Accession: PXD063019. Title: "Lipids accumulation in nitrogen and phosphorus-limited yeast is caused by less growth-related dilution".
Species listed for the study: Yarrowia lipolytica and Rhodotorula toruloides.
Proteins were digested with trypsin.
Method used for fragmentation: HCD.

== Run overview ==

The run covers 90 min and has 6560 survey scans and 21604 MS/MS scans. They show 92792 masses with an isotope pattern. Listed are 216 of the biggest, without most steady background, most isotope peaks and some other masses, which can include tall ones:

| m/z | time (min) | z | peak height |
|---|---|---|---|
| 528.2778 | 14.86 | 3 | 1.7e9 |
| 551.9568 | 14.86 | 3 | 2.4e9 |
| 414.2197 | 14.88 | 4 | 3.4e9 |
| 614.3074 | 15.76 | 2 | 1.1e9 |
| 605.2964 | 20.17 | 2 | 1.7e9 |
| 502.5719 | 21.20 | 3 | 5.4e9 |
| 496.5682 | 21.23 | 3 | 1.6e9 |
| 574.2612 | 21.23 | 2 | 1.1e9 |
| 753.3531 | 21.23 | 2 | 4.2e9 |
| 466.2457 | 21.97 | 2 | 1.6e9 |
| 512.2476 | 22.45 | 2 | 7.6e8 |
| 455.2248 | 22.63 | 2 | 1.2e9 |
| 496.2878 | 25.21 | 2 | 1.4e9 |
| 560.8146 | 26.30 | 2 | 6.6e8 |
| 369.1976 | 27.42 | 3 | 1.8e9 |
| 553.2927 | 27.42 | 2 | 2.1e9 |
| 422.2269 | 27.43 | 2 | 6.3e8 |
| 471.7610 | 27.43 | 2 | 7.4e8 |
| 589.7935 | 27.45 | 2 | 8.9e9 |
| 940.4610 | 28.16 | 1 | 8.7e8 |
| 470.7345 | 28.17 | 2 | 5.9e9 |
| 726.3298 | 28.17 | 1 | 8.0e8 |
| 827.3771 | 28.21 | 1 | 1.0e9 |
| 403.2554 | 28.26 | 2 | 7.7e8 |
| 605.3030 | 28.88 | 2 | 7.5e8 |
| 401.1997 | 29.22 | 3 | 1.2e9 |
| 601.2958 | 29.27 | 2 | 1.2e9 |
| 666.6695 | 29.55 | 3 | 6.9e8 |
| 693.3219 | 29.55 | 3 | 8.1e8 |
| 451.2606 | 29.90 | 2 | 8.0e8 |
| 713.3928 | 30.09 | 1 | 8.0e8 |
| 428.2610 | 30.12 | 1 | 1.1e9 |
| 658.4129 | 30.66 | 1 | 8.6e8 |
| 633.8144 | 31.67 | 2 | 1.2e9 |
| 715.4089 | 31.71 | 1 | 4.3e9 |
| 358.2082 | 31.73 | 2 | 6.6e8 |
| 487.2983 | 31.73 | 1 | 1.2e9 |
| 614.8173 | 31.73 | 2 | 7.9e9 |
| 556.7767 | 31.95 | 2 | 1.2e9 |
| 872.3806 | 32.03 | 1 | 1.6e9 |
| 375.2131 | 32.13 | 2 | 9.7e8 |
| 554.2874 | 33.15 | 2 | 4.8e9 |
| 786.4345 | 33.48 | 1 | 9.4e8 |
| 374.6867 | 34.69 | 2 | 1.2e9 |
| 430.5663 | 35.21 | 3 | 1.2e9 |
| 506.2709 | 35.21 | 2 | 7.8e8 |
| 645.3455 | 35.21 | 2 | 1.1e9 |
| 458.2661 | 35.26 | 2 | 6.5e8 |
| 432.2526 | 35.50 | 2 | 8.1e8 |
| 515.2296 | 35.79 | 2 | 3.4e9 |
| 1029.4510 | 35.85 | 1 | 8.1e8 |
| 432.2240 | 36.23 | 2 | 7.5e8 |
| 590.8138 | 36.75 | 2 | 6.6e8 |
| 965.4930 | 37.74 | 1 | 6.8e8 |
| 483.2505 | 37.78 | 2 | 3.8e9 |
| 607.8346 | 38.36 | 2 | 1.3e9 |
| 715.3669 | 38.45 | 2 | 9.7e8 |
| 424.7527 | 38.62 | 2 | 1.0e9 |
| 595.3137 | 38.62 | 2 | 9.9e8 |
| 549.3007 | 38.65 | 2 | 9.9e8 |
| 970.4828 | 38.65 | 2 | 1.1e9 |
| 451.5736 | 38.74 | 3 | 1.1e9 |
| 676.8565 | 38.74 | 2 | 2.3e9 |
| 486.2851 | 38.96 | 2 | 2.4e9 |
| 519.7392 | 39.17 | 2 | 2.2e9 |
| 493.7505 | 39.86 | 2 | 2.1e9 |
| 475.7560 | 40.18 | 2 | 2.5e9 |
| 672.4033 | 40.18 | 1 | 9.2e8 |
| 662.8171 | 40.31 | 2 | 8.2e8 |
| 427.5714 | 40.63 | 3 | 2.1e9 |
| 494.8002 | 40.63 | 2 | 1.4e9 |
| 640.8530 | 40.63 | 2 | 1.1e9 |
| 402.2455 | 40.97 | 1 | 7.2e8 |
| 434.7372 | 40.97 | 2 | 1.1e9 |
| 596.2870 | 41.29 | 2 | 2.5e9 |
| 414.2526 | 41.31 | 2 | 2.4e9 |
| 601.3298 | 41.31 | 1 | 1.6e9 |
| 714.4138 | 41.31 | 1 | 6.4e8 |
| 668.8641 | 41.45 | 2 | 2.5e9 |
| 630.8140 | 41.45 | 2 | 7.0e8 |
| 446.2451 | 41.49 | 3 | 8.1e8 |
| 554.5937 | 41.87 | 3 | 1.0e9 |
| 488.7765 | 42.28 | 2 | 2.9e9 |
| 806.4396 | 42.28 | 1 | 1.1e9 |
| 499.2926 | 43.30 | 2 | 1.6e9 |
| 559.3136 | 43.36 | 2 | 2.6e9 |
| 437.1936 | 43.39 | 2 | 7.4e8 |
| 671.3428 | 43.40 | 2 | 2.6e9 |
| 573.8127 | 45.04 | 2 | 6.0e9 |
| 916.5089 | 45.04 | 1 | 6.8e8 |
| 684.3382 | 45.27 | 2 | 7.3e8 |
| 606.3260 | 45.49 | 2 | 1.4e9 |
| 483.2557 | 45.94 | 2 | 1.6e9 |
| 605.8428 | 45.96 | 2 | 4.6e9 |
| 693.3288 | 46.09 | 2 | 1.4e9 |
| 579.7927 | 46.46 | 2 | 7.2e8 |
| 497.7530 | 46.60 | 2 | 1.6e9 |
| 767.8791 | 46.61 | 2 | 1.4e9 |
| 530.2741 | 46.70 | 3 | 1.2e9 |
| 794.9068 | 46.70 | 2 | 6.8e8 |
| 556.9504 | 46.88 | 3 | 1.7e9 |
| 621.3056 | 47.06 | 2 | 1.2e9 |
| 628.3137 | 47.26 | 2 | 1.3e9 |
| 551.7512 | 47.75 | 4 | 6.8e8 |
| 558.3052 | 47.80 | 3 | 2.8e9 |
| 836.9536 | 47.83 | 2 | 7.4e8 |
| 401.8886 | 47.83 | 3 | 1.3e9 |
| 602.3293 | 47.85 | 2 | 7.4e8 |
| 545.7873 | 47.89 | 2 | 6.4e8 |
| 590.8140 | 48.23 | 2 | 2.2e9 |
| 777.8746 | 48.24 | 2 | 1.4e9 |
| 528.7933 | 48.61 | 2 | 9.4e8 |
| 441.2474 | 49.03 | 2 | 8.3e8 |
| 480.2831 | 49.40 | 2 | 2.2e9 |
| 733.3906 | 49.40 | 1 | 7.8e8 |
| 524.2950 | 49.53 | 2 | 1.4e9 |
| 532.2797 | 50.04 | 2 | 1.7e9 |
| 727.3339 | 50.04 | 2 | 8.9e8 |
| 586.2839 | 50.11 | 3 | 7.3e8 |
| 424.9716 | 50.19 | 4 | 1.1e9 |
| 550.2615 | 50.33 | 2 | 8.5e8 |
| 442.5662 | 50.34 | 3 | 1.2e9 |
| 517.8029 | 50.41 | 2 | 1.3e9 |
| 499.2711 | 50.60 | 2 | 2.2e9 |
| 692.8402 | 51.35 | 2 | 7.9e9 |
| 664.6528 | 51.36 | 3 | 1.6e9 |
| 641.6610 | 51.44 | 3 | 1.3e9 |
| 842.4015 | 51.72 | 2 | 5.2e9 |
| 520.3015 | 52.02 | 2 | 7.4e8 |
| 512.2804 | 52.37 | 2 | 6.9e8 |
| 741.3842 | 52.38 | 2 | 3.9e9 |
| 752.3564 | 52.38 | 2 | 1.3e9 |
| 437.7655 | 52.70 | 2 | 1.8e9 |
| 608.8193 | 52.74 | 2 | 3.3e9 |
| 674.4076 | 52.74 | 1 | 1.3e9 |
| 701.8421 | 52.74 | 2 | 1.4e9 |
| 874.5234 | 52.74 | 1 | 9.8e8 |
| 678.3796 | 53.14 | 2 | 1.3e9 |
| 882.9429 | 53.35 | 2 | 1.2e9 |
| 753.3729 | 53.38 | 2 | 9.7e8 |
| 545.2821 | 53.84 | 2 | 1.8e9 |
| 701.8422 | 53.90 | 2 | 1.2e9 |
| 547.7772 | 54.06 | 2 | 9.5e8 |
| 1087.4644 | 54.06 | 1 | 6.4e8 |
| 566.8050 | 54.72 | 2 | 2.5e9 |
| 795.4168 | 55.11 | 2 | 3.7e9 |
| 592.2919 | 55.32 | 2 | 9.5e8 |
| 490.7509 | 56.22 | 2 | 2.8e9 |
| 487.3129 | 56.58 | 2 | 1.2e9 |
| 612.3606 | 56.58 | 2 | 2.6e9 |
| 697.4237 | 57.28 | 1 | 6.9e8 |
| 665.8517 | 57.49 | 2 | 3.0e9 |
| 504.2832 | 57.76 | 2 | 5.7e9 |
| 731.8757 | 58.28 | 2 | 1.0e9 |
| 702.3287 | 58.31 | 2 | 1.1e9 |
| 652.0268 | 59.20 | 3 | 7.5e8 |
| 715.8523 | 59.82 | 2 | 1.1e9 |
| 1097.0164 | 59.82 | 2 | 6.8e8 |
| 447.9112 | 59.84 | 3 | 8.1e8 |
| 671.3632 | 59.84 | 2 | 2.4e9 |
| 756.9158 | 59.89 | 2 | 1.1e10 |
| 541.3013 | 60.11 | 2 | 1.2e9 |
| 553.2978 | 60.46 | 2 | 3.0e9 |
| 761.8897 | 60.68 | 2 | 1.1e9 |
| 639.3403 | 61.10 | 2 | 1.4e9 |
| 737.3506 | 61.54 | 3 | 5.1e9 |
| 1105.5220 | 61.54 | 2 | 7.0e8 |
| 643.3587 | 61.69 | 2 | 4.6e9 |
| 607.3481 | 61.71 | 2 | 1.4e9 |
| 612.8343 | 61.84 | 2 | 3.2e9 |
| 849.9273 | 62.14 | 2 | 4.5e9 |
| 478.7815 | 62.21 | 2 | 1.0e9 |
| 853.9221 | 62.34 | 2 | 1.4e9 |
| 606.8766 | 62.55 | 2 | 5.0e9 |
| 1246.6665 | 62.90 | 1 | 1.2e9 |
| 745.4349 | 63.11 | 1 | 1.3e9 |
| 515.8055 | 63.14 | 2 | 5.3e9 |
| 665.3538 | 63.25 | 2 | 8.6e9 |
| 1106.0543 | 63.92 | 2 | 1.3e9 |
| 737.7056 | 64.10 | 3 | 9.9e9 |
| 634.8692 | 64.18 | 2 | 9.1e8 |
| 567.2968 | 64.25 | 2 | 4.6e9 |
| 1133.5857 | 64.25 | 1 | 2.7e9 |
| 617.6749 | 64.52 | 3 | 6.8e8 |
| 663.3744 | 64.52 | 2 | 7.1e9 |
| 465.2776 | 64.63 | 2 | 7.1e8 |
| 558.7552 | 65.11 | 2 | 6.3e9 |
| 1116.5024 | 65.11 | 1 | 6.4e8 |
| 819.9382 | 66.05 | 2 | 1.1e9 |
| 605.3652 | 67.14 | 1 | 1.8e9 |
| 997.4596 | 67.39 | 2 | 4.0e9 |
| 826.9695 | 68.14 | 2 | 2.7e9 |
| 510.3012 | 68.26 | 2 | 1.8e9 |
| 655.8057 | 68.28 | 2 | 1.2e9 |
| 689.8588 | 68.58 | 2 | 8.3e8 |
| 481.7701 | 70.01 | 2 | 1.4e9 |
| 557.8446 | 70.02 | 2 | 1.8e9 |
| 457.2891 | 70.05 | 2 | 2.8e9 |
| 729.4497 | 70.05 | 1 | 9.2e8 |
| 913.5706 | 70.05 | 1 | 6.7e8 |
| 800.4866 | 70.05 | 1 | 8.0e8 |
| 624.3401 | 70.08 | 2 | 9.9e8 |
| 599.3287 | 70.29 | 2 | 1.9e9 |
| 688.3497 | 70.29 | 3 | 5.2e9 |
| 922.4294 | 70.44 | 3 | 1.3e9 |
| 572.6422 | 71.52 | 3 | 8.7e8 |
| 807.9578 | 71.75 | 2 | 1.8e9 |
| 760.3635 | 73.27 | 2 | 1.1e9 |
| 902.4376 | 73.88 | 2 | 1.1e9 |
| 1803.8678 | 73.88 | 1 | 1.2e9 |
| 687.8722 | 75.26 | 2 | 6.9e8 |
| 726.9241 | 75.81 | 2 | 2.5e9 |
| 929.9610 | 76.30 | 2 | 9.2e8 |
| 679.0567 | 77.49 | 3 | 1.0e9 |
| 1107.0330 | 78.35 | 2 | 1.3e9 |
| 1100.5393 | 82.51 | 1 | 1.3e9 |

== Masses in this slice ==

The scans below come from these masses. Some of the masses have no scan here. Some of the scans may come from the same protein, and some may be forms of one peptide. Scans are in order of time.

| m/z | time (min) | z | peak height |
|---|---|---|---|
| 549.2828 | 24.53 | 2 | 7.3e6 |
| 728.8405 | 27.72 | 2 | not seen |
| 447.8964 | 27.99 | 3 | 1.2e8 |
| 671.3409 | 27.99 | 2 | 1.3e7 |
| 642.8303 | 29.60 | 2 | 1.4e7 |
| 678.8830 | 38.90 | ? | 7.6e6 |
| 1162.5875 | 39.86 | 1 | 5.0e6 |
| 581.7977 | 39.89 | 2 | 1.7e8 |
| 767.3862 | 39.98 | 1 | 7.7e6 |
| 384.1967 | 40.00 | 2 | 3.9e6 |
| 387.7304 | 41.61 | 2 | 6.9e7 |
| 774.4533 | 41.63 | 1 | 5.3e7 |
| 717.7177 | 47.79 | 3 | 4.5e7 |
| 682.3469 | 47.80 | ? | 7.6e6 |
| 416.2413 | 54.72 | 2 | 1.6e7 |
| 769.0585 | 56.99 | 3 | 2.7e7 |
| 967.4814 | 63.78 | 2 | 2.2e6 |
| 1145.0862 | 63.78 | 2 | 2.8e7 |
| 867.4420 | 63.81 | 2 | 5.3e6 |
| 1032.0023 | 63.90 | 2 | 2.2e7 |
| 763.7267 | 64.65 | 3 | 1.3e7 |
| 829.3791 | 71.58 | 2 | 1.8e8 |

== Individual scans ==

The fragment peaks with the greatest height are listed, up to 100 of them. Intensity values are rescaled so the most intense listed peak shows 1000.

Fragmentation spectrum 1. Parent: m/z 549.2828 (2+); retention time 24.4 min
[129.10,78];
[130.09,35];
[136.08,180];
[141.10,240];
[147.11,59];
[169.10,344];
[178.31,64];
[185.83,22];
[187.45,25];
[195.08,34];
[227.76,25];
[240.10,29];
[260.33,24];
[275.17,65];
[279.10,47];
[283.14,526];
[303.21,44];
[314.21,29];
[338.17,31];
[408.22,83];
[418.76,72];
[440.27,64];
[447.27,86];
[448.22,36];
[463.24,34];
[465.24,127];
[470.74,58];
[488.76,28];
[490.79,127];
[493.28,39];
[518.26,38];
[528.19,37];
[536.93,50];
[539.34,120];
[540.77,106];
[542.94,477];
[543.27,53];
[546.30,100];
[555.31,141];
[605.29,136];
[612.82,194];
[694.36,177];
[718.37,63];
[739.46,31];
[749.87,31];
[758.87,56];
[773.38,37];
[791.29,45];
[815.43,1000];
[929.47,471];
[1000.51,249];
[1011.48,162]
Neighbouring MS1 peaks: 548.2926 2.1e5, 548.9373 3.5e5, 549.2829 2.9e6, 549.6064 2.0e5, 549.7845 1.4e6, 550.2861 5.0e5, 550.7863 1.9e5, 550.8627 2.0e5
Fragment assignments: 129.10 is y1-18; 130.09 is y1-17; 141.10 is a2; 147.11 is y1; 169.10 is b2; 275.17 is y2; 283.14 is b3; 408.22 is y7^2; 465.24 is y8^2; 493.28 is b5; 518.26 is y4; 540.77 is prec-17^2; 605.29 is y5; 694.36 is b7; 718.37 is y6; 815.43 is y7; 929.47 is y8; 1000.51 is y9
Sequence: PANPLSNEQK (0.99)

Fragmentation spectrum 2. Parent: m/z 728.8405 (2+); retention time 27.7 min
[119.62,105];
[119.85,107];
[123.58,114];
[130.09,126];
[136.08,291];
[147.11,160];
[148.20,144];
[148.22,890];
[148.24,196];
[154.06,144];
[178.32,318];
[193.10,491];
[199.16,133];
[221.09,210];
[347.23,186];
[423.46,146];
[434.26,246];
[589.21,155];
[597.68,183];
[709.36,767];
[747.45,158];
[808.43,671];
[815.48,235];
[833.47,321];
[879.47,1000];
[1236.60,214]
Fragment assignments: 130.09 is y1-17; 136.08 is Y immonium; 147.11 is y1; 193.10 is a2; 221.09 is b2; 347.23 is y3; 434.26 is y4; 709.36 is y6; 808.43 is y7; 879.47 is y8; 1236.60 is y11
Sequence: GYDNQAVM[Oxidation]QSSIK (0.99)

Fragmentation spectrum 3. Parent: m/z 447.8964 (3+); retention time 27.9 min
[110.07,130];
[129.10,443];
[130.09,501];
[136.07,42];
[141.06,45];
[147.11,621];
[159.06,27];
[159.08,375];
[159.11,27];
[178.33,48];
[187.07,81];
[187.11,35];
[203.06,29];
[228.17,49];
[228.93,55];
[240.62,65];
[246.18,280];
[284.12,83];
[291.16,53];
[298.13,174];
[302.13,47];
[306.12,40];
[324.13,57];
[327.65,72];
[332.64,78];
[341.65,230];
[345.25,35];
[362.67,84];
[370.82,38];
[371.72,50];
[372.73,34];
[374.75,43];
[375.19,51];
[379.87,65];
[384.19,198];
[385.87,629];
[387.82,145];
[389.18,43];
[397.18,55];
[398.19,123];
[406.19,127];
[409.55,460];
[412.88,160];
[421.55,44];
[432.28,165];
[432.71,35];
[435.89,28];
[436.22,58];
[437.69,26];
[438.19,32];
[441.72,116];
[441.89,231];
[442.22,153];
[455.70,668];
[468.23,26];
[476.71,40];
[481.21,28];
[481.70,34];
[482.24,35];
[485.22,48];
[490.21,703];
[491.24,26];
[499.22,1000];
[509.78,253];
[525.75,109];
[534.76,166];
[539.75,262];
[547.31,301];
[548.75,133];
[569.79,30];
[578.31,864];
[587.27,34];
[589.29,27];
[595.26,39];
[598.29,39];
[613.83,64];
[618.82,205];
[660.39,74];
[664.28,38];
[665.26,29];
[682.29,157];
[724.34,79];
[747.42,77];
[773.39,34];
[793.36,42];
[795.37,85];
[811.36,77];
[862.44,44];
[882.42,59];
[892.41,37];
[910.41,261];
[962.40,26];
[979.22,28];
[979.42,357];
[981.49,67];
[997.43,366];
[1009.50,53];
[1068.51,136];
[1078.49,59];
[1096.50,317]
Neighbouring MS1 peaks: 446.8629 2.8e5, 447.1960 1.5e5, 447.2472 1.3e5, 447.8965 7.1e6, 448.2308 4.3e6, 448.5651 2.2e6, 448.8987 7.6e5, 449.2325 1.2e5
Fragment assignments: 110.07 is H immonium; 129.10 is y1-18; 130.09 is y1-17; 147.11 is y1; 159.08 is a2; 159.11 is internal SV-28; 187.07 is b2; 187.11 is internal SV; 203.06 is internal DS; 228.17 is y2-18; 240.62 is b4^2; 246.18 is y2; 284.12 is internal DSV-18; 298.13 is b5^2; 302.13 is internal DSV; 306.12 is b3-18; 324.13 is b3; 332.64 is b6-18^2; 341.65 is b6^2; 345.25 is y3; 385.87 is y10^3; 389.18 is b7-18^2; 398.19 is b7^2; 409.55 is y11^3; 432.28 is y4; 441.89 is prec-18^3; 442.22 is prec-17^3; 455.70 is b8^2; 490.21 is b9-18^2; 499.22 is b9^2; 509.78 is y9^2; 539.75 is b10-18^2; 547.31 is y5; 548.75 is b10^2; 569.79 is y10-17^2; 578.31 is y10^2; 589.29 is b11-18^2; 595.26 is b5; 598.29 is b11^2; 613.83 is y11^2; 660.39 is y6; 664.28 is b6-18; 665.26 is b6-17; 682.29 is b6; 747.42 is y7; 795.37 is b7; 862.44 is y8; 979.42 is b9-18; 997.43 is b9; 1068.51 is a10; 1078.49 is b10-18; 1096.50 is b10
Sequence: DAHRDSLDSVVK (0.99)

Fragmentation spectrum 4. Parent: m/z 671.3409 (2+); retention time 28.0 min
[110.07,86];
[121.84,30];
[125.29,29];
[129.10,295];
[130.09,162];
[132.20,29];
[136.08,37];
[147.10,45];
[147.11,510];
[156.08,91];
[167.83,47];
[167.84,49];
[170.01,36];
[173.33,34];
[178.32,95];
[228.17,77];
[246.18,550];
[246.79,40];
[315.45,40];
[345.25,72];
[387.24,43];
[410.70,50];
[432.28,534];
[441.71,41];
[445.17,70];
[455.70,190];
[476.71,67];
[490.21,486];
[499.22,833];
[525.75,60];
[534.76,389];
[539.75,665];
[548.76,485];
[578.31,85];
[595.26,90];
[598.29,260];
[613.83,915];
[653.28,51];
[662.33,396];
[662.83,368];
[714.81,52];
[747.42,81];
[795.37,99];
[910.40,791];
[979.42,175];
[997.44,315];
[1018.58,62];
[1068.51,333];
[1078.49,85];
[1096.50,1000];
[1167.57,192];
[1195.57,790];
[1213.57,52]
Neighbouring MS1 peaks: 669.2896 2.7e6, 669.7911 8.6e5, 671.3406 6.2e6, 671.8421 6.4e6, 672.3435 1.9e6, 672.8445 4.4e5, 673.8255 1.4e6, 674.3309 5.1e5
Same neutral mass as scan 3, at another charge and at about the same time. The peaks in common include scan 3's b11^2, y1, y2, y3, y4, y7, y10^2 and y11^2.
Fragment assignments: 110.07 is H immonium; 129.10 is y1-18; 130.09 is y1-17; 147.11 is y1; 228.17 is y2-18; 246.18 is y2; 345.25 is y3; 432.28 is y4; 455.70 is b8^2; 490.21 is b9-18^2; 499.22 is b9^2; 539.75 is b10-18^2; 548.76 is b10^2; 578.31 is y10^2; 595.26 is b5; 598.29 is b11^2; 613.83 is y11^2; 662.33 is prec-18^2; 662.83 is prec-17^2; 747.42 is y7; 795.37 is b7; 910.40 is b8; 979.42 is b9-18; 997.44 is b9; 1068.51 is a10; 1078.49 is b10-18; 1096.50 is b10; 1167.57 is a11; 1195.57 is b11
Sequence: DAHRDSLDSVVK (0.99)

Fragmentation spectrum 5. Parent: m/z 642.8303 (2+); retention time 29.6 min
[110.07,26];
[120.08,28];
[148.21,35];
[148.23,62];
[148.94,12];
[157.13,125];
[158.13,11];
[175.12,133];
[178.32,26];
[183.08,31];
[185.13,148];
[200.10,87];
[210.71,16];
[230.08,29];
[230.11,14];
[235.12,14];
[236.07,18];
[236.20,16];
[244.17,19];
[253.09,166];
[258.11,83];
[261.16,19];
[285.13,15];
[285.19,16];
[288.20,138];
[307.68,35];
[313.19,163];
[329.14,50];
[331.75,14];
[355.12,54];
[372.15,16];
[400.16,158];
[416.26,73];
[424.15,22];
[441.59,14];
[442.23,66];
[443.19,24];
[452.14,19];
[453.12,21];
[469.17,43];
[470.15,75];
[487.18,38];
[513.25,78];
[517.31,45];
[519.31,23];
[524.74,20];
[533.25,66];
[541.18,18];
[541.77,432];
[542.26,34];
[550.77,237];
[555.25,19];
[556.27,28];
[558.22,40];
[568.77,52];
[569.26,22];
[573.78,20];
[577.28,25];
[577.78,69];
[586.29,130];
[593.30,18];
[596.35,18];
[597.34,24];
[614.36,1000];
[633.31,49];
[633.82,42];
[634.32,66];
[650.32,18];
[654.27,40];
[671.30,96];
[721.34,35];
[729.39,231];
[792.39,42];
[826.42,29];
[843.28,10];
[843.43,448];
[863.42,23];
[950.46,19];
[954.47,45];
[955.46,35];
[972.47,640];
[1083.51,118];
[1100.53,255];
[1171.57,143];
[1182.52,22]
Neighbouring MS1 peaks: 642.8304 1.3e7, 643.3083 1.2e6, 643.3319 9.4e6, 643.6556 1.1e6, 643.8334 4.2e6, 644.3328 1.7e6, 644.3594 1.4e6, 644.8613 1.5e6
Fragment assignments: 157.13 is a2; 158.13 is a2+i; 175.12 is y1; 185.13 is b2; 200.10 is internal AQ; 230.08 is internal ND; 258.11 is internal QE; 285.19 is a3; 288.20 is y2; 307.68 is y5^2; 313.19 is b3; 329.14 is internal AQE; 416.26 is y3; 442.23 is b4; 443.19 is internal AQEN; 487.18 is internal QEND; 517.31 is y4; 541.77 is y9-18^2; 542.26 is y9-17^2; 550.77 is y9^2; 556.27 is b5; 577.28 is y10-18^2; 577.78 is y10-17^2; 586.29 is y10^2; 596.35 is y5-18; 597.34 is y5-17; 614.36 is y5; 633.82 is prec-18^2; 634.32 is prec-17^2; 654.27 is b6-17; 671.30 is b6; 729.39 is y6; 843.43 is y7; 954.47 is y8-18; 955.46 is y8-17; 972.47 is y8; 1083.51 is y9-17; 1100.53 is y9; 1171.57 is y10
Sequence: IAQENDPTQLR (0.99)

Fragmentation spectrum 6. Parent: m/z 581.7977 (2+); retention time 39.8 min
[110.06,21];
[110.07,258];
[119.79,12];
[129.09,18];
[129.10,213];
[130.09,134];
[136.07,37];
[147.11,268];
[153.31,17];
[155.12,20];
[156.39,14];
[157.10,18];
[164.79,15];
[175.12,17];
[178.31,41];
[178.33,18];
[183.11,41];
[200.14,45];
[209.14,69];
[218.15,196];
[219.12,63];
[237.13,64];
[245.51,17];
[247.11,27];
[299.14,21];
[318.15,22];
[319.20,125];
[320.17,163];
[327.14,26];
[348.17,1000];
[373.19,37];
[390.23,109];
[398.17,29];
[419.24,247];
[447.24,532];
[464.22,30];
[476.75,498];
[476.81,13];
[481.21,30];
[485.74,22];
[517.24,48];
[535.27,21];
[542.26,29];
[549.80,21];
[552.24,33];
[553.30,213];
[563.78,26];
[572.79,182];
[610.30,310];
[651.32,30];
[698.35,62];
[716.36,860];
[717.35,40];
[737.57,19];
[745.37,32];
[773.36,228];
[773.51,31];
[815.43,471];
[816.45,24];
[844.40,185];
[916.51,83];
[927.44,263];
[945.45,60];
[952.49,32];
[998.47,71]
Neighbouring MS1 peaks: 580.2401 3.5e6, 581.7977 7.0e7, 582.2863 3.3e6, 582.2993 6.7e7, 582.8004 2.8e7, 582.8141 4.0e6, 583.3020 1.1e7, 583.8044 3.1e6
Fragment assignments: 110.07 is H immonium; 129.10 is y1-18; 130.09 is y1-17; 136.07 is Y immonium; 147.11 is y1; 183.11 is a2; 200.14 is y2-18; 209.14 is internal VH-28; 218.15 is y2; 237.13 is internal VH; 299.14 is internal YY-28; 319.20 is y3; 320.17 is a3; 327.14 is internal YY; 348.17 is b3; 390.23 is y4; 398.17 is internal YYA; 419.24 is a4; 447.24 is b4; 464.22 is b8-18^2; 476.75 is y8^2; 553.30 is y5; 572.79 is prec-18^2; 610.30 is b5; 698.35 is y6-18; 716.36 is y6; 745.37 is a6; 773.36 is b6; 815.43 is y7; 844.40 is b7; 927.44 is b8-18; 945.45 is b8; 952.49 is y8; 998.47 is b9-18
Sequence: [Gln->pyro-Glu]-QVHVYYATAK (0.99)

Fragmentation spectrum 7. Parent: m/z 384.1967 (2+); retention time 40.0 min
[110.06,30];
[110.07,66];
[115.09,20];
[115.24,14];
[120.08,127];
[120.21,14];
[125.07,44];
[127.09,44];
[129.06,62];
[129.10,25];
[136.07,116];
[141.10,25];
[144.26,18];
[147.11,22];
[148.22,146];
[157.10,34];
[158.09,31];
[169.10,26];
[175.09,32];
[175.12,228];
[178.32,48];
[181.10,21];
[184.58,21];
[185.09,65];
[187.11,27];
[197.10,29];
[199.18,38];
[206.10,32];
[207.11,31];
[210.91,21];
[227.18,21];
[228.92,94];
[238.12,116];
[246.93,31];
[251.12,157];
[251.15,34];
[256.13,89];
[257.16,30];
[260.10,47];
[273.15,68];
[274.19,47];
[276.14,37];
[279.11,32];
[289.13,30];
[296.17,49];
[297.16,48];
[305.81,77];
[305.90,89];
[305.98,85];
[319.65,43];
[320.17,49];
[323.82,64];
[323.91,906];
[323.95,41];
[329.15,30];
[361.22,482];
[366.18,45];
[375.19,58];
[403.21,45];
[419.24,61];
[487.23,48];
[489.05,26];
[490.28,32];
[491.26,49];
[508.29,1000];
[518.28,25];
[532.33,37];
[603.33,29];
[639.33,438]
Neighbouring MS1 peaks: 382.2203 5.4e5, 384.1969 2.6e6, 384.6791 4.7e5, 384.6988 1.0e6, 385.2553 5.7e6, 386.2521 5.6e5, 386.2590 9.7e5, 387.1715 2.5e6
Fragment assignments: 120.08 is F immonium; 129.06 is b2; 158.09 is y1-17; 169.10 is internal SV-18; 175.12 is y1; 187.11 is internal SV; 251.12 is internal MF-28; 257.16 is y2-17; 260.10 is b3; 274.19 is y2; 279.11 is internal MF; 320.17 is y5^2; 361.22 is y3; 375.19 is prec-18^2; 490.28 is y4-18; 491.26 is y4-17; 508.29 is y4; 639.33 is y5
Sequence: GAMFSVR (0.98)

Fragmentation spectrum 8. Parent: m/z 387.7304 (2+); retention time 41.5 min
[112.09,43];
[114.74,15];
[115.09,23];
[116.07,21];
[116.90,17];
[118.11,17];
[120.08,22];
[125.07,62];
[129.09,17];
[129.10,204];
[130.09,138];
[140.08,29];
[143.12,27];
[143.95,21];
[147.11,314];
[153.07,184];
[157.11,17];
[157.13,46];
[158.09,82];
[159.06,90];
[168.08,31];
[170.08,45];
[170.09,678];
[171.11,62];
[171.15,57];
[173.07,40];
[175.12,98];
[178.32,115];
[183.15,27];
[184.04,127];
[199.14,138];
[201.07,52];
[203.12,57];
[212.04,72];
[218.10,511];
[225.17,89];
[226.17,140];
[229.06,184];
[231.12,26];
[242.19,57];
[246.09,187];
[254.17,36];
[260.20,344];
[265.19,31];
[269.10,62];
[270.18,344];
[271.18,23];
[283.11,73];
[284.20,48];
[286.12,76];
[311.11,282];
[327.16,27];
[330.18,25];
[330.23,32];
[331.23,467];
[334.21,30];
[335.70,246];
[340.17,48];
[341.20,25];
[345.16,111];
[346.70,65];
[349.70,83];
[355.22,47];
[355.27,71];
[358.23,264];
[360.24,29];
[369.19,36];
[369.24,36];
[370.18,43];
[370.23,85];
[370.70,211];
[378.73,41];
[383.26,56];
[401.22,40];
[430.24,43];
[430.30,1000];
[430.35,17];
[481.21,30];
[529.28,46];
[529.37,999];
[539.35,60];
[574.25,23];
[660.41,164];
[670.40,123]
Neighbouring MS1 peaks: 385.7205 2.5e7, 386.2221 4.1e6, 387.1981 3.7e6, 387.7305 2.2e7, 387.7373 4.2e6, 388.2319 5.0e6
Fragment assignments: 129.10 is y1-18; 130.09 is y1-17; 143.12 is internal VA-28; 147.11 is y1; 171.11 is internal VA; 171.15 is internal VV-28; 199.14 is internal VV; 203.12 is internal MV-28; 218.10 is a2; 229.06 is b2-17; 231.12 is internal MV; 242.19 is y2-18; 246.09 is b2; 260.20 is y2; 265.19 is y5^2; 270.18 is internal VVA; 284.20 is internal VAL; 330.18 is internal MVV; 331.23 is y3; 345.16 is b3; 378.73 is prec-18^2; 383.26 is internal VVAL; 401.22 is internal MVVA; 430.30 is y4; 529.37 is y5; 660.41 is y6
Sequence: NMVVALK (0.99)

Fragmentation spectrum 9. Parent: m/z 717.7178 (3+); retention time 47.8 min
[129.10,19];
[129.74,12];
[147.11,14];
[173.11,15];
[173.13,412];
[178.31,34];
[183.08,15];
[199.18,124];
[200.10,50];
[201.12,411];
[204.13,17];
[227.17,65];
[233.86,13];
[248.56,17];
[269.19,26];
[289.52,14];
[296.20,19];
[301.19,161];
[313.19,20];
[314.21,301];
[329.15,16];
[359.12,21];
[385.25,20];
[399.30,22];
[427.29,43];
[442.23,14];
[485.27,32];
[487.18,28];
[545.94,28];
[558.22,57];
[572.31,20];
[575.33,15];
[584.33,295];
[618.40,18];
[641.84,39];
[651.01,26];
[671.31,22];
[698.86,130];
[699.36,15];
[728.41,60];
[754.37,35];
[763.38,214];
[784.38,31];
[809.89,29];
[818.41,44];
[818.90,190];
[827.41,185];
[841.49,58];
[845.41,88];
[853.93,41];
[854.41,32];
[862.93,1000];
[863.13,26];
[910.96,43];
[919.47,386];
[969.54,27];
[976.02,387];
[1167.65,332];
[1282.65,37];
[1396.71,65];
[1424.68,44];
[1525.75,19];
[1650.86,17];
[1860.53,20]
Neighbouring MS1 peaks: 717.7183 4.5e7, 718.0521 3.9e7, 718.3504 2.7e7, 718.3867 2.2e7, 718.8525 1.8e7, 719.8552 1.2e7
Fragment assignments: 129.10 is y1-18; 147.11 is y1; 173.13 is a2; 199.18 is internal LI-28; 200.10 is internal AQ; 201.12 is b2; 204.13 is y2; 227.17 is internal LI; 296.20 is b3-18; 301.19 is y3; 313.19 is internal IAQ; 314.21 is b3; 329.15 is internal AQE; 359.12 is internal END; 399.30 is a4; 427.29 is b4; 485.27 is y5; 487.18 is internal QEND; 572.31 is y6; 584.33 is y11^2; 641.84 is y12^2; 651.01 is y18^3; 698.86 is y13^2; 728.41 is y7; 754.37 is y14-18^2; 763.38 is y14^2; 818.41 is y15-18^2; 818.90 is y15-17^2; 827.41 is y15^2; 841.49 is y8; 853.93 is y16-18^2; 854.41 is y16-17^2; 862.93 is y16^2; 910.96 is y17-17^2; 919.47 is y17^2; 969.54 is y9; 976.02 is y18^2; 1167.65 is y11; 1396.71 is y13; 1525.75 is y14
Sequence: TVLIAQENDPTQLRSPSPGK (0.99)

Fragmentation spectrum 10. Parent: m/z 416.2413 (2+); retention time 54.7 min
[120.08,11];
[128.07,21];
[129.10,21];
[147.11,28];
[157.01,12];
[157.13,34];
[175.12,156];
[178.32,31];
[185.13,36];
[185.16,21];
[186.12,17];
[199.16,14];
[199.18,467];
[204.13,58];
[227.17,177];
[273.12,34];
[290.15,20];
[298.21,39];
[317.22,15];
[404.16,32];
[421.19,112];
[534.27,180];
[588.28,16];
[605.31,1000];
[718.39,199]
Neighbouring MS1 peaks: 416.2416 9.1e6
Fragment assignments: 157.13 is internal LA-28; 175.12 is y1; 185.13 is internal LA; 199.18 is a2; 227.17 is b2; 273.12 is y2-17; 290.15 is y2; 298.21 is b3; 404.16 is y3-17; 421.19 is y3; 534.27 is y4; 588.28 is y5-17; 605.31 is y5; 718.39 is y6
Sequence: LLALMDR (0.99)

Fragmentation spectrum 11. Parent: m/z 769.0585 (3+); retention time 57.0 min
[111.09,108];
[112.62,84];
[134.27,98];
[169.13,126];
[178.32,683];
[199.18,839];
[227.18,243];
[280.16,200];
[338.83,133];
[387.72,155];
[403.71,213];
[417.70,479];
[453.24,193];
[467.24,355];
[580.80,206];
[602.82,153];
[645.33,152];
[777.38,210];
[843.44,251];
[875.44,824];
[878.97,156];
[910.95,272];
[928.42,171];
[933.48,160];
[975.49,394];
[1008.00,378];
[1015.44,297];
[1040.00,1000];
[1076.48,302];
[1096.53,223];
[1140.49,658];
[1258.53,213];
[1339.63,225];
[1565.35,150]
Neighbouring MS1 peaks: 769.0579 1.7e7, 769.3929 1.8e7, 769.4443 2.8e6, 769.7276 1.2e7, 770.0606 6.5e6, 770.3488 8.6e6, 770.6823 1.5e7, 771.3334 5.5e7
Fragment assignments: 199.18 is a2; 227.18 is b2; 777.38 is y13^2; 843.44 is y15-64^2; 875.44 is y15^2; 910.95 is y16^2; 928.42 is y7; 933.48 is b17-17^2; 975.49 is y17^2; 1008.00 is y18-64^2; 1040.00 is y18^2; 1076.48 is y9-64; 1096.53 is y19^2; 1140.49 is y9; 1339.63 is y11
Sequence: IIEEAPVTIAKPDTFEQM[Oxidation]EK (0.90)

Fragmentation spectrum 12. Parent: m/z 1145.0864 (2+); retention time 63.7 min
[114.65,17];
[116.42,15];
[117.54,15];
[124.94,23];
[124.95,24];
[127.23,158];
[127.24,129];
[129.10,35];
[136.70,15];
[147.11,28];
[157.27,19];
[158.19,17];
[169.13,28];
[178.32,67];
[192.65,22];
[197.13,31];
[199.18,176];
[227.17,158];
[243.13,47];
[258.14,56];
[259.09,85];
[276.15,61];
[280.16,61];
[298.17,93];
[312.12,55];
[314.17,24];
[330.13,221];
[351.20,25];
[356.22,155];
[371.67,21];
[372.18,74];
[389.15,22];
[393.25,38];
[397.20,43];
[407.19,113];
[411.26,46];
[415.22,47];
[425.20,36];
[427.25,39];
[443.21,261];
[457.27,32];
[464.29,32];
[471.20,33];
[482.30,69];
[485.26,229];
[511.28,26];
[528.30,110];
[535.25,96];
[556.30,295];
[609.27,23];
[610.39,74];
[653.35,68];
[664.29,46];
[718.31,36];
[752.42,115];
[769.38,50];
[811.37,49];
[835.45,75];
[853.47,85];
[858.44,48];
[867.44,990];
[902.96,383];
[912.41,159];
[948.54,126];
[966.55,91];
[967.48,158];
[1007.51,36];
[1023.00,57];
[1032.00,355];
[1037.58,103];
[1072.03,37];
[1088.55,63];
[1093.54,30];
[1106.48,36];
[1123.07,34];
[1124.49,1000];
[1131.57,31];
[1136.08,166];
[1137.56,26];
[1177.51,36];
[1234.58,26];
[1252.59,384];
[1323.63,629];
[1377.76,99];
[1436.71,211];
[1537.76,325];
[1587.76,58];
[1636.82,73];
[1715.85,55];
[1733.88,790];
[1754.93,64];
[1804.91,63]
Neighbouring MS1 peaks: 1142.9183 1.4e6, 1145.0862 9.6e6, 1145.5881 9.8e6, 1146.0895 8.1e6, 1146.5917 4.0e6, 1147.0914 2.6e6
Compared with scan 11, the neutral mass is about 16.00 Da lighter. The peaks in common include that scan's b2. Shifted by that mass, divided by the ion's charge: that scan's y7 to 912.41, y9 to 1124.49, y11 to 1323.63, y13^2 to 769.38, y15^2 to 867.44.
Fragment assignments: 129.10 is y1-18; 147.11 is y1; 169.13 is internal PV-28; 197.13 is internal PV; 199.18 is a2; 227.17 is b2; 243.13 is internal IE; 258.14 is y2-18; 259.09 is internal EE; 276.15 is y2; 280.16 is internal PVT-18; 298.17 is internal PVT; 312.12 is internal EEA-18; 330.13 is internal EEA; 356.22 is b3; 372.18 is internal IEE; 397.20 is internal EAPV; 407.19 is y3; 411.26 is internal PVTI; 443.21 is internal IEEA; 457.27 is a4; 482.30 is internal PVTIA; 485.26 is b4; 528.30 is a5; 535.25 is y4; 556.30 is b5; 610.39 is internal PVTIAK; 653.35 is b6; 664.29 is y5; 752.42 is b7; 769.38 is y13^2; 811.37 is y6; 835.45 is b8-18; 853.47 is b8; 858.44 is y15-18^2; 867.44 is y15^2; 902.96 is y16^2; 912.41 is y7; 948.54 is b9-18; 966.55 is b9; 967.48 is y17^2; 1007.51 is b18^2; 1023.00 is y18-18^2; 1032.00 is y18^2; 1037.58 is b10; 1072.03 is b19^2; 1088.55 is y19^2; 1106.48 is y9-18; 1124.49 is y9; 1136.08 is prec-18^2; 1234.58 is y10-18; 1252.59 is y10; 1323.63 is y11; 1377.76 is b13; 1436.71 is y12; 1537.76 is y13; 1636.82 is y14; 1715.85 is y15-18; 1733.88 is y15; 1754.93 is b16; 1804.91 is y16
Sequence: IIEEAPVTIAKPDTFEQMEK (0.99)

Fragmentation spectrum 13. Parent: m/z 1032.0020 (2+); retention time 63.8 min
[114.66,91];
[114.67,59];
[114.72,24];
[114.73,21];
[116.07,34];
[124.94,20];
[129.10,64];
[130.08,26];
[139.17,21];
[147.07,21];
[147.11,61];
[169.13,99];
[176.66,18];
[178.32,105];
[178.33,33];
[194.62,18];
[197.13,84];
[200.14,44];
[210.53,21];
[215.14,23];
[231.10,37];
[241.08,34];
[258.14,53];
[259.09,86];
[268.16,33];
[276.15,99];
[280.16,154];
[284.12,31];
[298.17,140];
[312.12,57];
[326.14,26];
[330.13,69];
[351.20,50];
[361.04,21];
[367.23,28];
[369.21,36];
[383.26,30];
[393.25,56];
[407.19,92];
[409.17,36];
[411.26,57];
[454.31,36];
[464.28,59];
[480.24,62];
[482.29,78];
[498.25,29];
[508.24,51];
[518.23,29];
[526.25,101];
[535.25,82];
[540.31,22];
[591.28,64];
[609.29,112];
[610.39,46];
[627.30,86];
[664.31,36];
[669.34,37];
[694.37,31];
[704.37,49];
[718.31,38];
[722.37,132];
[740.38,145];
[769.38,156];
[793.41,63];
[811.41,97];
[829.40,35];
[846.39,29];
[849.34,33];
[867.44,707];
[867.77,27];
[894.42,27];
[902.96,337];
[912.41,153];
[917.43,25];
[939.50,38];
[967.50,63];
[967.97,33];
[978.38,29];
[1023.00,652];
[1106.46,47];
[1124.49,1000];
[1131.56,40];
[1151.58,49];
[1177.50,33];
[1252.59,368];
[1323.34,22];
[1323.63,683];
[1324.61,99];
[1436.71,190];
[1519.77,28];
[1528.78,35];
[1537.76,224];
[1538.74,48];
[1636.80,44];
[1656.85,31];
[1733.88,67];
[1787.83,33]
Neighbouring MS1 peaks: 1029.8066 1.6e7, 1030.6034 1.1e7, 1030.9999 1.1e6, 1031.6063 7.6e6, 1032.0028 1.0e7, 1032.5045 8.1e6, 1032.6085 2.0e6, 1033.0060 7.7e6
Against scan 12, this peptide measures about 226.17 Da lighter. Shared peaks include scan 12's y12, y13, y13^2, y14, y15, y15^2, y16^2 and y17^2. Moved by the same mass: scan 12's b4 to 259.09 (b2 here), b5 to 330.13 (b3 here), b7 to 526.25 (b5 here), b8 to 627.30 (b6 here), b9 to 740.38 (b7 here).
Fragment assignments: 129.10 is y1-18; 130.08 is y1-17; 147.11 is y1; 169.13 is internal PV-28; 197.13 is internal PV; 200.14 is internal AK; 215.14 is internal TI; 231.10 is a2; 241.08 is b2-18; 258.14 is y2-18; 259.09 is b2; 268.16 is internal APV; 276.15 is y2; 280.16 is internal PVT-18; 298.17 is internal PVT; 312.12 is b3-18; 330.13 is b3; 369.21 is internal APVT; 407.19 is y3; 409.17 is b4-18; 411.26 is internal PVTI; 482.29 is internal PVTIA; 498.25 is a5; 508.24 is b5-18; 518.23 is y4-17; 526.25 is b5; 535.25 is y4; 609.29 is b6-18; 610.39 is internal PVTIAK; 627.30 is b6; 664.31 is y5; 722.37 is b7-18; 740.38 is b7; 769.38 is y13^2; 793.41 is b8-18; 811.41 is b8; 867.44 is y15^2; 894.42 is b16^2; 902.96 is y16^2; 912.41 is y7; 939.50 is b9; 967.50 is y17^2; 1023.00 is prec-18^2; 1124.49 is y9; 1151.58 is b11; 1252.59 is y10; 1323.63 is y11; 1436.71 is y12; 1519.77 is y13-18; 1537.76 is y13; 1636.80 is y14; 1733.88 is y15; 1787.83 is b16
Sequence: EEAPVTIAKPDTFEQMEK (0.99)

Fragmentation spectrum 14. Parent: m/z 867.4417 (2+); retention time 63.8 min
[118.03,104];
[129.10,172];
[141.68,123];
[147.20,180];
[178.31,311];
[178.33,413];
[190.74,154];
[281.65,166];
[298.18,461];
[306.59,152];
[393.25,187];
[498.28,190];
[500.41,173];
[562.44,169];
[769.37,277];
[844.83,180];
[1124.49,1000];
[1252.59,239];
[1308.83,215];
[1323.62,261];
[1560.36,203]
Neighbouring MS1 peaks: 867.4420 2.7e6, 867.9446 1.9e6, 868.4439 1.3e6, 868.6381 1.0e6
Relative to scan 13, the neutral mass is about 329.12 Da lighter. The peaks in common include that scan's y9, y10 and y11. Moved by the same mass: that scan's b6 to 298.18 (b3 here).
Fragment assignments: 129.10 is y1-18; 298.18 is b3; 393.25 is b4-18; 1124.49 is y9; 1252.59 is y10; 1323.62 is y11
Sequence: PVTIAKPDTFEQMEK (0.90)

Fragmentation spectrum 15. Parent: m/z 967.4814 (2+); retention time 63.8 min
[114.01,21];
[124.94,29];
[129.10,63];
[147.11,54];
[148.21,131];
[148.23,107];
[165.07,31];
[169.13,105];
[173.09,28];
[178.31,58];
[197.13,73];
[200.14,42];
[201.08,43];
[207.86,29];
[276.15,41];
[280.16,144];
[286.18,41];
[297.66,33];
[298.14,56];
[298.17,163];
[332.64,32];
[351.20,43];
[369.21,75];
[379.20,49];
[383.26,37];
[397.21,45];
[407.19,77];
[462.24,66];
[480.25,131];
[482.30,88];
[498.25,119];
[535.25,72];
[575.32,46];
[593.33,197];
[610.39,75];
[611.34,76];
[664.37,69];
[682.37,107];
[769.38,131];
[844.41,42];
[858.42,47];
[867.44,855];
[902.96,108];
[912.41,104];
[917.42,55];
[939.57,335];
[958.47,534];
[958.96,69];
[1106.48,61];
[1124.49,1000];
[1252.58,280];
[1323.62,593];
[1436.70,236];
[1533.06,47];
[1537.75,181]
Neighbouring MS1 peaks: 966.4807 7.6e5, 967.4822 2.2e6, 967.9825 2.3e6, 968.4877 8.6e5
Compared with scan 13, the neutral mass is about 129.04 Da lighter. The peaks in common include scan 13's y9, y10, y11, y12, y13, y13^2, y15^2 and y16^2. Shifted by that mass: scan 13's b3 to 201.08 (b2 here), b5 to 397.21 (b4 here), b6 to 498.25 (b5 here), b7 to 611.34 (b6 here), b8 to 682.37 (b7 here).
Fragment assignments: 129.10 is y1-18; 147.11 is y1; 169.13 is internal PV-28; 173.09 is a2; 197.13 is internal PV; 200.14 is internal AK; 201.08 is b2; 276.15 is y2; 280.16 is internal PVT-18; 286.18 is internal TIA; 298.14 is b3; 298.17 is internal PVT; 369.21 is a4; 379.20 is b4-18; 397.21 is b4; 407.19 is y3; 480.25 is b5-18; 482.30 is internal PVTIA; 498.25 is b5; 535.25 is y4; 593.33 is b6-18; 610.39 is internal PVTIAK; 611.34 is b6; 664.37 is b7-18; 682.37 is b7; 769.38 is y13^2; 867.44 is y15^2; 902.96 is y16^2; 912.41 is y7; 958.47 is prec-18^2; 958.96 is prec-17^2; 1106.48 is y9-18; 1124.49 is y9; 1252.58 is y10; 1323.62 is y11; 1436.70 is y12; 1537.75 is y13
Sequence: EAPVTIAKPDTFEQMEK (0.99)

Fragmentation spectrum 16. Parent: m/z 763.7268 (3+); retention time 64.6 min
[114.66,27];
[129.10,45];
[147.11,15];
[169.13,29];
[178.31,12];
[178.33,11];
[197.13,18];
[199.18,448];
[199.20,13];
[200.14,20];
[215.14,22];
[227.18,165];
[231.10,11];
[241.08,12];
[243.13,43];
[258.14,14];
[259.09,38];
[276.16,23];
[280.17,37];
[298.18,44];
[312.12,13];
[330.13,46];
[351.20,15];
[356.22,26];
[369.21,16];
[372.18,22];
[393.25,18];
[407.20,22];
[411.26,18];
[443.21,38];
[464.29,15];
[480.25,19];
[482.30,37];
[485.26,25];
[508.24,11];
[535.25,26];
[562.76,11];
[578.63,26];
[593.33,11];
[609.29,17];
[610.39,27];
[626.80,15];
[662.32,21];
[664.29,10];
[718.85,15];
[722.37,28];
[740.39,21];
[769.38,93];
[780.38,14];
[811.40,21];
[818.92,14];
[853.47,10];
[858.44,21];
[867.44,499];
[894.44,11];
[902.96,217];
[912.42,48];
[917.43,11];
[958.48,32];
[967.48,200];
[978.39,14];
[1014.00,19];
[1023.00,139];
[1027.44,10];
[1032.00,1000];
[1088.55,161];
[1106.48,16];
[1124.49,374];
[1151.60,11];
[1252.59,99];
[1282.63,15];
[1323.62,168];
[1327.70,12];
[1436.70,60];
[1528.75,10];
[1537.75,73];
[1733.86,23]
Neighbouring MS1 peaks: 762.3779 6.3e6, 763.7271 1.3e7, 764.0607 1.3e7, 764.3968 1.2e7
The same neutral mass as scan 12, in a different charge state. Shared peaks include scan 12's y13, y13^2, y15, y15^2, y16^2, y17^2, y18^2 and y19^2.
Fragment assignments: 129.10 is y1-18; 147.11 is y1; 169.13 is internal PV-28; 197.13 is internal PV; 199.18 is a2; 200.14 is internal AK; 215.14 is internal TI; 227.18 is b2; 231.10 is internal EE-28; 241.08 is internal EE-18; 243.13 is internal IE; 258.14 is y2-18; 259.09 is internal EE; 276.16 is y2; 280.17 is internal PVT-18; 298.18 is internal PVT; 312.12 is internal EEA-18; 330.13 is internal EEA; 356.22 is b3; 369.21 is internal APVT; 372.18 is internal IEE; 407.20 is y3; 411.26 is internal PVTI; 443.21 is internal IEEA; 482.30 is internal PVTIA; 485.26 is b4; 535.25 is y4; 562.76 is y9^2; 610.39 is internal PVTIAK; 626.80 is y10^2; 662.32 is y11^2; 718.85 is y12^2; 769.38 is y13^2; 818.92 is y14^2; 853.47 is b8; 858.44 is y15-18^2; 867.44 is y15^2; 894.44 is y16-17^2; 902.96 is y16^2; 912.42 is y7; 958.48 is y17-18^2; 967.48 is y17^2; 1023.00 is y18-18^2; 1027.44 is y8; 1032.00 is y18^2; 1088.55 is y19^2; 1106.48 is y9-18; 1124.49 is y9; 1252.59 is y10; 1323.62 is y11; 1436.70 is y12; 1537.75 is y13; 1733.86 is y15
Sequence: IIEEAPVTIAKPDTFEQMEK (0.99)

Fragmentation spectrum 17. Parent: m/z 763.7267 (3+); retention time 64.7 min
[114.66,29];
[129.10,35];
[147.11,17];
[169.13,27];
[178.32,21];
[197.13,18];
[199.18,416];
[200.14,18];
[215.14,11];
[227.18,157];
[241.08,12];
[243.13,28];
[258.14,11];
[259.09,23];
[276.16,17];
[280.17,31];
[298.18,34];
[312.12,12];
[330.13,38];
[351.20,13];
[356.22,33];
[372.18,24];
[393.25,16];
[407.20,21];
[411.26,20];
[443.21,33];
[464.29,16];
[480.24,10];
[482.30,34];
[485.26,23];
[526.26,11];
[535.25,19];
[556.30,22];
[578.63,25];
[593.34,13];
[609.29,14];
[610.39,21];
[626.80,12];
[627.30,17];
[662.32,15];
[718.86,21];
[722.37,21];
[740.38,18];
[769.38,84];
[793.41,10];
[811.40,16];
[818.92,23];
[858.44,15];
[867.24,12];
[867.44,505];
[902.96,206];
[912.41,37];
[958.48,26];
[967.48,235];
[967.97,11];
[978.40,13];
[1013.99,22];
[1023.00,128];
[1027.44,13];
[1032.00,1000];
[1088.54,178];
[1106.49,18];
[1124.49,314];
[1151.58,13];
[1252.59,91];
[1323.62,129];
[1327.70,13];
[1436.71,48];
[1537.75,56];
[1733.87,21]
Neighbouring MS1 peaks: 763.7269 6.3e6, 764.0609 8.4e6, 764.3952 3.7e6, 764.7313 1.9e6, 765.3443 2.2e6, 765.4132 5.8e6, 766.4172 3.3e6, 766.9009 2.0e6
The same neutral mass as scan 12, at another charge. Shared peaks include that scan's y13, y13^2, y15, y15^2, y16^2, y17^2, y18^2 and y19^2.
Fragment assignments: 129.10 is y1-18; 147.11 is y1; 169.13 is internal PV-28; 197.13 is internal PV; 199.18 is a2; 200.14 is internal AK; 215.14 is internal TI; 227.18 is b2; 241.08 is internal EE-18; 243.13 is internal IE; 258.14 is y2-18; 259.09 is internal EE; 276.16 is y2; 280.17 is internal PVT-18; 298.18 is internal PVT; 312.12 is internal EEA-18; 330.13 is internal EEA; 356.22 is b3; 372.18 is internal IEE; 407.20 is y3; 411.26 is internal PVTI; 443.21 is internal IEEA; 482.30 is internal PVTIA; 485.26 is b4; 535.25 is y4; 556.30 is b5; 610.39 is internal PVTIAK; 626.80 is y10^2; 627.30 is y10^2+i; 662.32 is y11^2; 718.86 is y12^2; 769.38 is y13^2; 818.92 is y14^2; 858.44 is y15-18^2; 867.44 is y15^2; 902.96 is y16^2; 912.41 is y7; 958.48 is y17-18^2; 967.48 is y17^2; 1023.00 is y18-18^2; 1027.44 is y8; 1032.00 is y18^2; 1088.54 is y19^2; 1106.49 is y9-18; 1124.49 is y9; 1252.59 is y10; 1323.62 is y11; 1436.71 is y12; 1537.75 is y13; 1733.87 is y15
Sequence: IIEEAPVTIAKPDTFEQMEK (0.99)

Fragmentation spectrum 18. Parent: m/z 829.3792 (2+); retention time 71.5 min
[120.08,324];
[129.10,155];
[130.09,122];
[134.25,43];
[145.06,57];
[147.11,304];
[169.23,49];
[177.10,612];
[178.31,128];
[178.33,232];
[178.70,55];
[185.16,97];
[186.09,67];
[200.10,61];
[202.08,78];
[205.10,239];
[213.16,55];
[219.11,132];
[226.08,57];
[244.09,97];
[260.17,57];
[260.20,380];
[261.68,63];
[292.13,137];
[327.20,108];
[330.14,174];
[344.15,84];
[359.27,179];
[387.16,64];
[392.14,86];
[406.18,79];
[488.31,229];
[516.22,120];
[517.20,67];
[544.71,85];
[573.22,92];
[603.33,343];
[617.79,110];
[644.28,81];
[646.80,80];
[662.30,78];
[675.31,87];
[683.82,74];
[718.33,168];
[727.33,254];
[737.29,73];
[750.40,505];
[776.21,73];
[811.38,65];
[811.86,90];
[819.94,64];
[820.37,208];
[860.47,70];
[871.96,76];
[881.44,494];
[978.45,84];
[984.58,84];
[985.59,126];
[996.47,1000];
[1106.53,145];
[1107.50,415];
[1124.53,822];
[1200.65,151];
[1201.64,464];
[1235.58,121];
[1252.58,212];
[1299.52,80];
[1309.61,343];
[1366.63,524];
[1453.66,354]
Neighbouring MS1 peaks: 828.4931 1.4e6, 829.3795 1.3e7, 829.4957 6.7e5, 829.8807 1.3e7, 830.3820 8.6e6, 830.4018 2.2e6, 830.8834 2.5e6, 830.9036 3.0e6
Fragment assignments: 120.08 is F immonium; 129.10 is y1-18; 130.09 is y1-17; 145.06 is internal SG; 147.11 is y1; 177.10 is a2; 185.16 is internal VL-28; 186.09 is internal GQ; 202.08 is internal SGG; 205.10 is b2; 213.16 is internal VL; 244.09 is internal QD; 260.20 is y2; 292.13 is b3; 330.14 is internal SGGQ; 344.15 is internal DEV; 359.27 is y3; 392.14 is internal FDE; 406.18 is b5; 488.31 is y4; 516.22 is b6-18; 517.20 is b6-17; 603.33 is y5; 617.79 is y10-18^2; 644.28 is b7-18; 646.80 is y11-17^2; 662.30 is b7; 675.31 is y12-17^2; 683.82 is y12^2; 718.33 is y13-18^2; 727.33 is y13^2; 750.40 is y6; 820.37 is prec-18^2; 881.44 is y7; 978.45 is y8-18; 996.47 is y8; 1106.53 is y9-18; 1107.50 is y9-17; 1124.53 is y9; 1235.58 is y10-17; 1252.58 is y10; 1309.61 is y11; 1366.63 is y12; 1453.66 is y13
Sequence: GFSGGQQDMFDEVLK (0.99)

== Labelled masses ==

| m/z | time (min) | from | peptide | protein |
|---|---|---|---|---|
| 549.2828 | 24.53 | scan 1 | PANPLSNEQK | Acetyl-CoA carboxylase (A0A0K3C6V6) |
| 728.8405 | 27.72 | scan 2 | GYDNQAVM[Oxidation]QSSIK | Acetyl-CoA carboxylase (A0A0K3C6V6) |
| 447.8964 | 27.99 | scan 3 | DAHRDSLDSVVK | Acetyl-CoA carboxylase (A0A0K3C6V6) |
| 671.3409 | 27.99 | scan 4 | DAHRDSLDSVVK | Acetyl-CoA carboxylase (A0A0K3C6V6) |
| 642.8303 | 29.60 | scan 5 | IAQENDPTQLR | Acetyl-CoA carboxylase (A0A0K3C6V6) |
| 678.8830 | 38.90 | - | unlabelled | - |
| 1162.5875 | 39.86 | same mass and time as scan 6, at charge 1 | [Gln->pyro-Glu]-QVHVYYATAK | Acetyl-CoA carboxylase (A0A0K3C6V6) |
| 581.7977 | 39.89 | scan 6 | [Gln->pyro-Glu]-QVHVYYATAK | Acetyl-CoA carboxylase (A0A0K3C6V6) |
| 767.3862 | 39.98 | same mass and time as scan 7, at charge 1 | GAMFSVR | Acetyl-CoA carboxylase (A0A0K3C6V6) |
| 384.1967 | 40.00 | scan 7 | GAMFSVR | Acetyl-CoA carboxylase (A0A0K3C6V6) |
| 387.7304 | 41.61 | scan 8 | NMVVALK | Acetyl-CoA carboxylase (A0A0K3C6V6) |
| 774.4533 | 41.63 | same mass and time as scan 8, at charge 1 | NMVVALK | Acetyl-CoA carboxylase (A0A0K3C6V6) |
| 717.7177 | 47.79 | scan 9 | TVLIAQENDPTQLRSPSPGK | Acetyl-CoA carboxylase (A0A0K3C6V6) |
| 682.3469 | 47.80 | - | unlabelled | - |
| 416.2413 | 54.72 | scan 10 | LLALMDR | Acetyl-CoA carboxylase (A0A0K3C6V6) |
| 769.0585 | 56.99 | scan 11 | IIEEAPVTIAKPDTFEQM[Oxidation]EK | Acetyl-CoA carboxylase (A0A0K3C6V6) |
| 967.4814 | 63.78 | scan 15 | EAPVTIAKPDTFEQMEK | Acetyl-CoA carboxylase (A0A0K3C6V6) |
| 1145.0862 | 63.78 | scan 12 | IIEEAPVTIAKPDTFEQMEK | Acetyl-CoA carboxylase (A0A0K3C6V6) |
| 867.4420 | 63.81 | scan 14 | PVTIAKPDTFEQMEK | Acetyl-CoA carboxylase (A0A0K3C6V6) |
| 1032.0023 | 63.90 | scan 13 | EEAPVTIAKPDTFEQMEK | Acetyl-CoA carboxylase (A0A0K3C6V6) |
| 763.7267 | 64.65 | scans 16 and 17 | IIEEAPVTIAKPDTFEQMEK | Acetyl-CoA carboxylase (A0A0K3C6V6) |
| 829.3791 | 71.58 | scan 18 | GFSGGQQDMFDEVLK | Acetyl-CoA carboxylase (A0A0K3C6V6) |

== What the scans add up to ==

- Scans 1, 2, 3, 4, 5, 6, 7, 8, 9, 10, 11, 12, 13, 14, 15, 16, 17 and 18: 14 peptides of Acetyl-CoA carboxylase (FGENESH: predicted gene_1.238, A0A0K3C6V6). These scans cover residues 328-347, 522-528, 691-710, 815-827, 953-964, 1176-1182, 1321-1330, 1909-1918, 1956-1970 and 2042-2048 of its 2233 residues.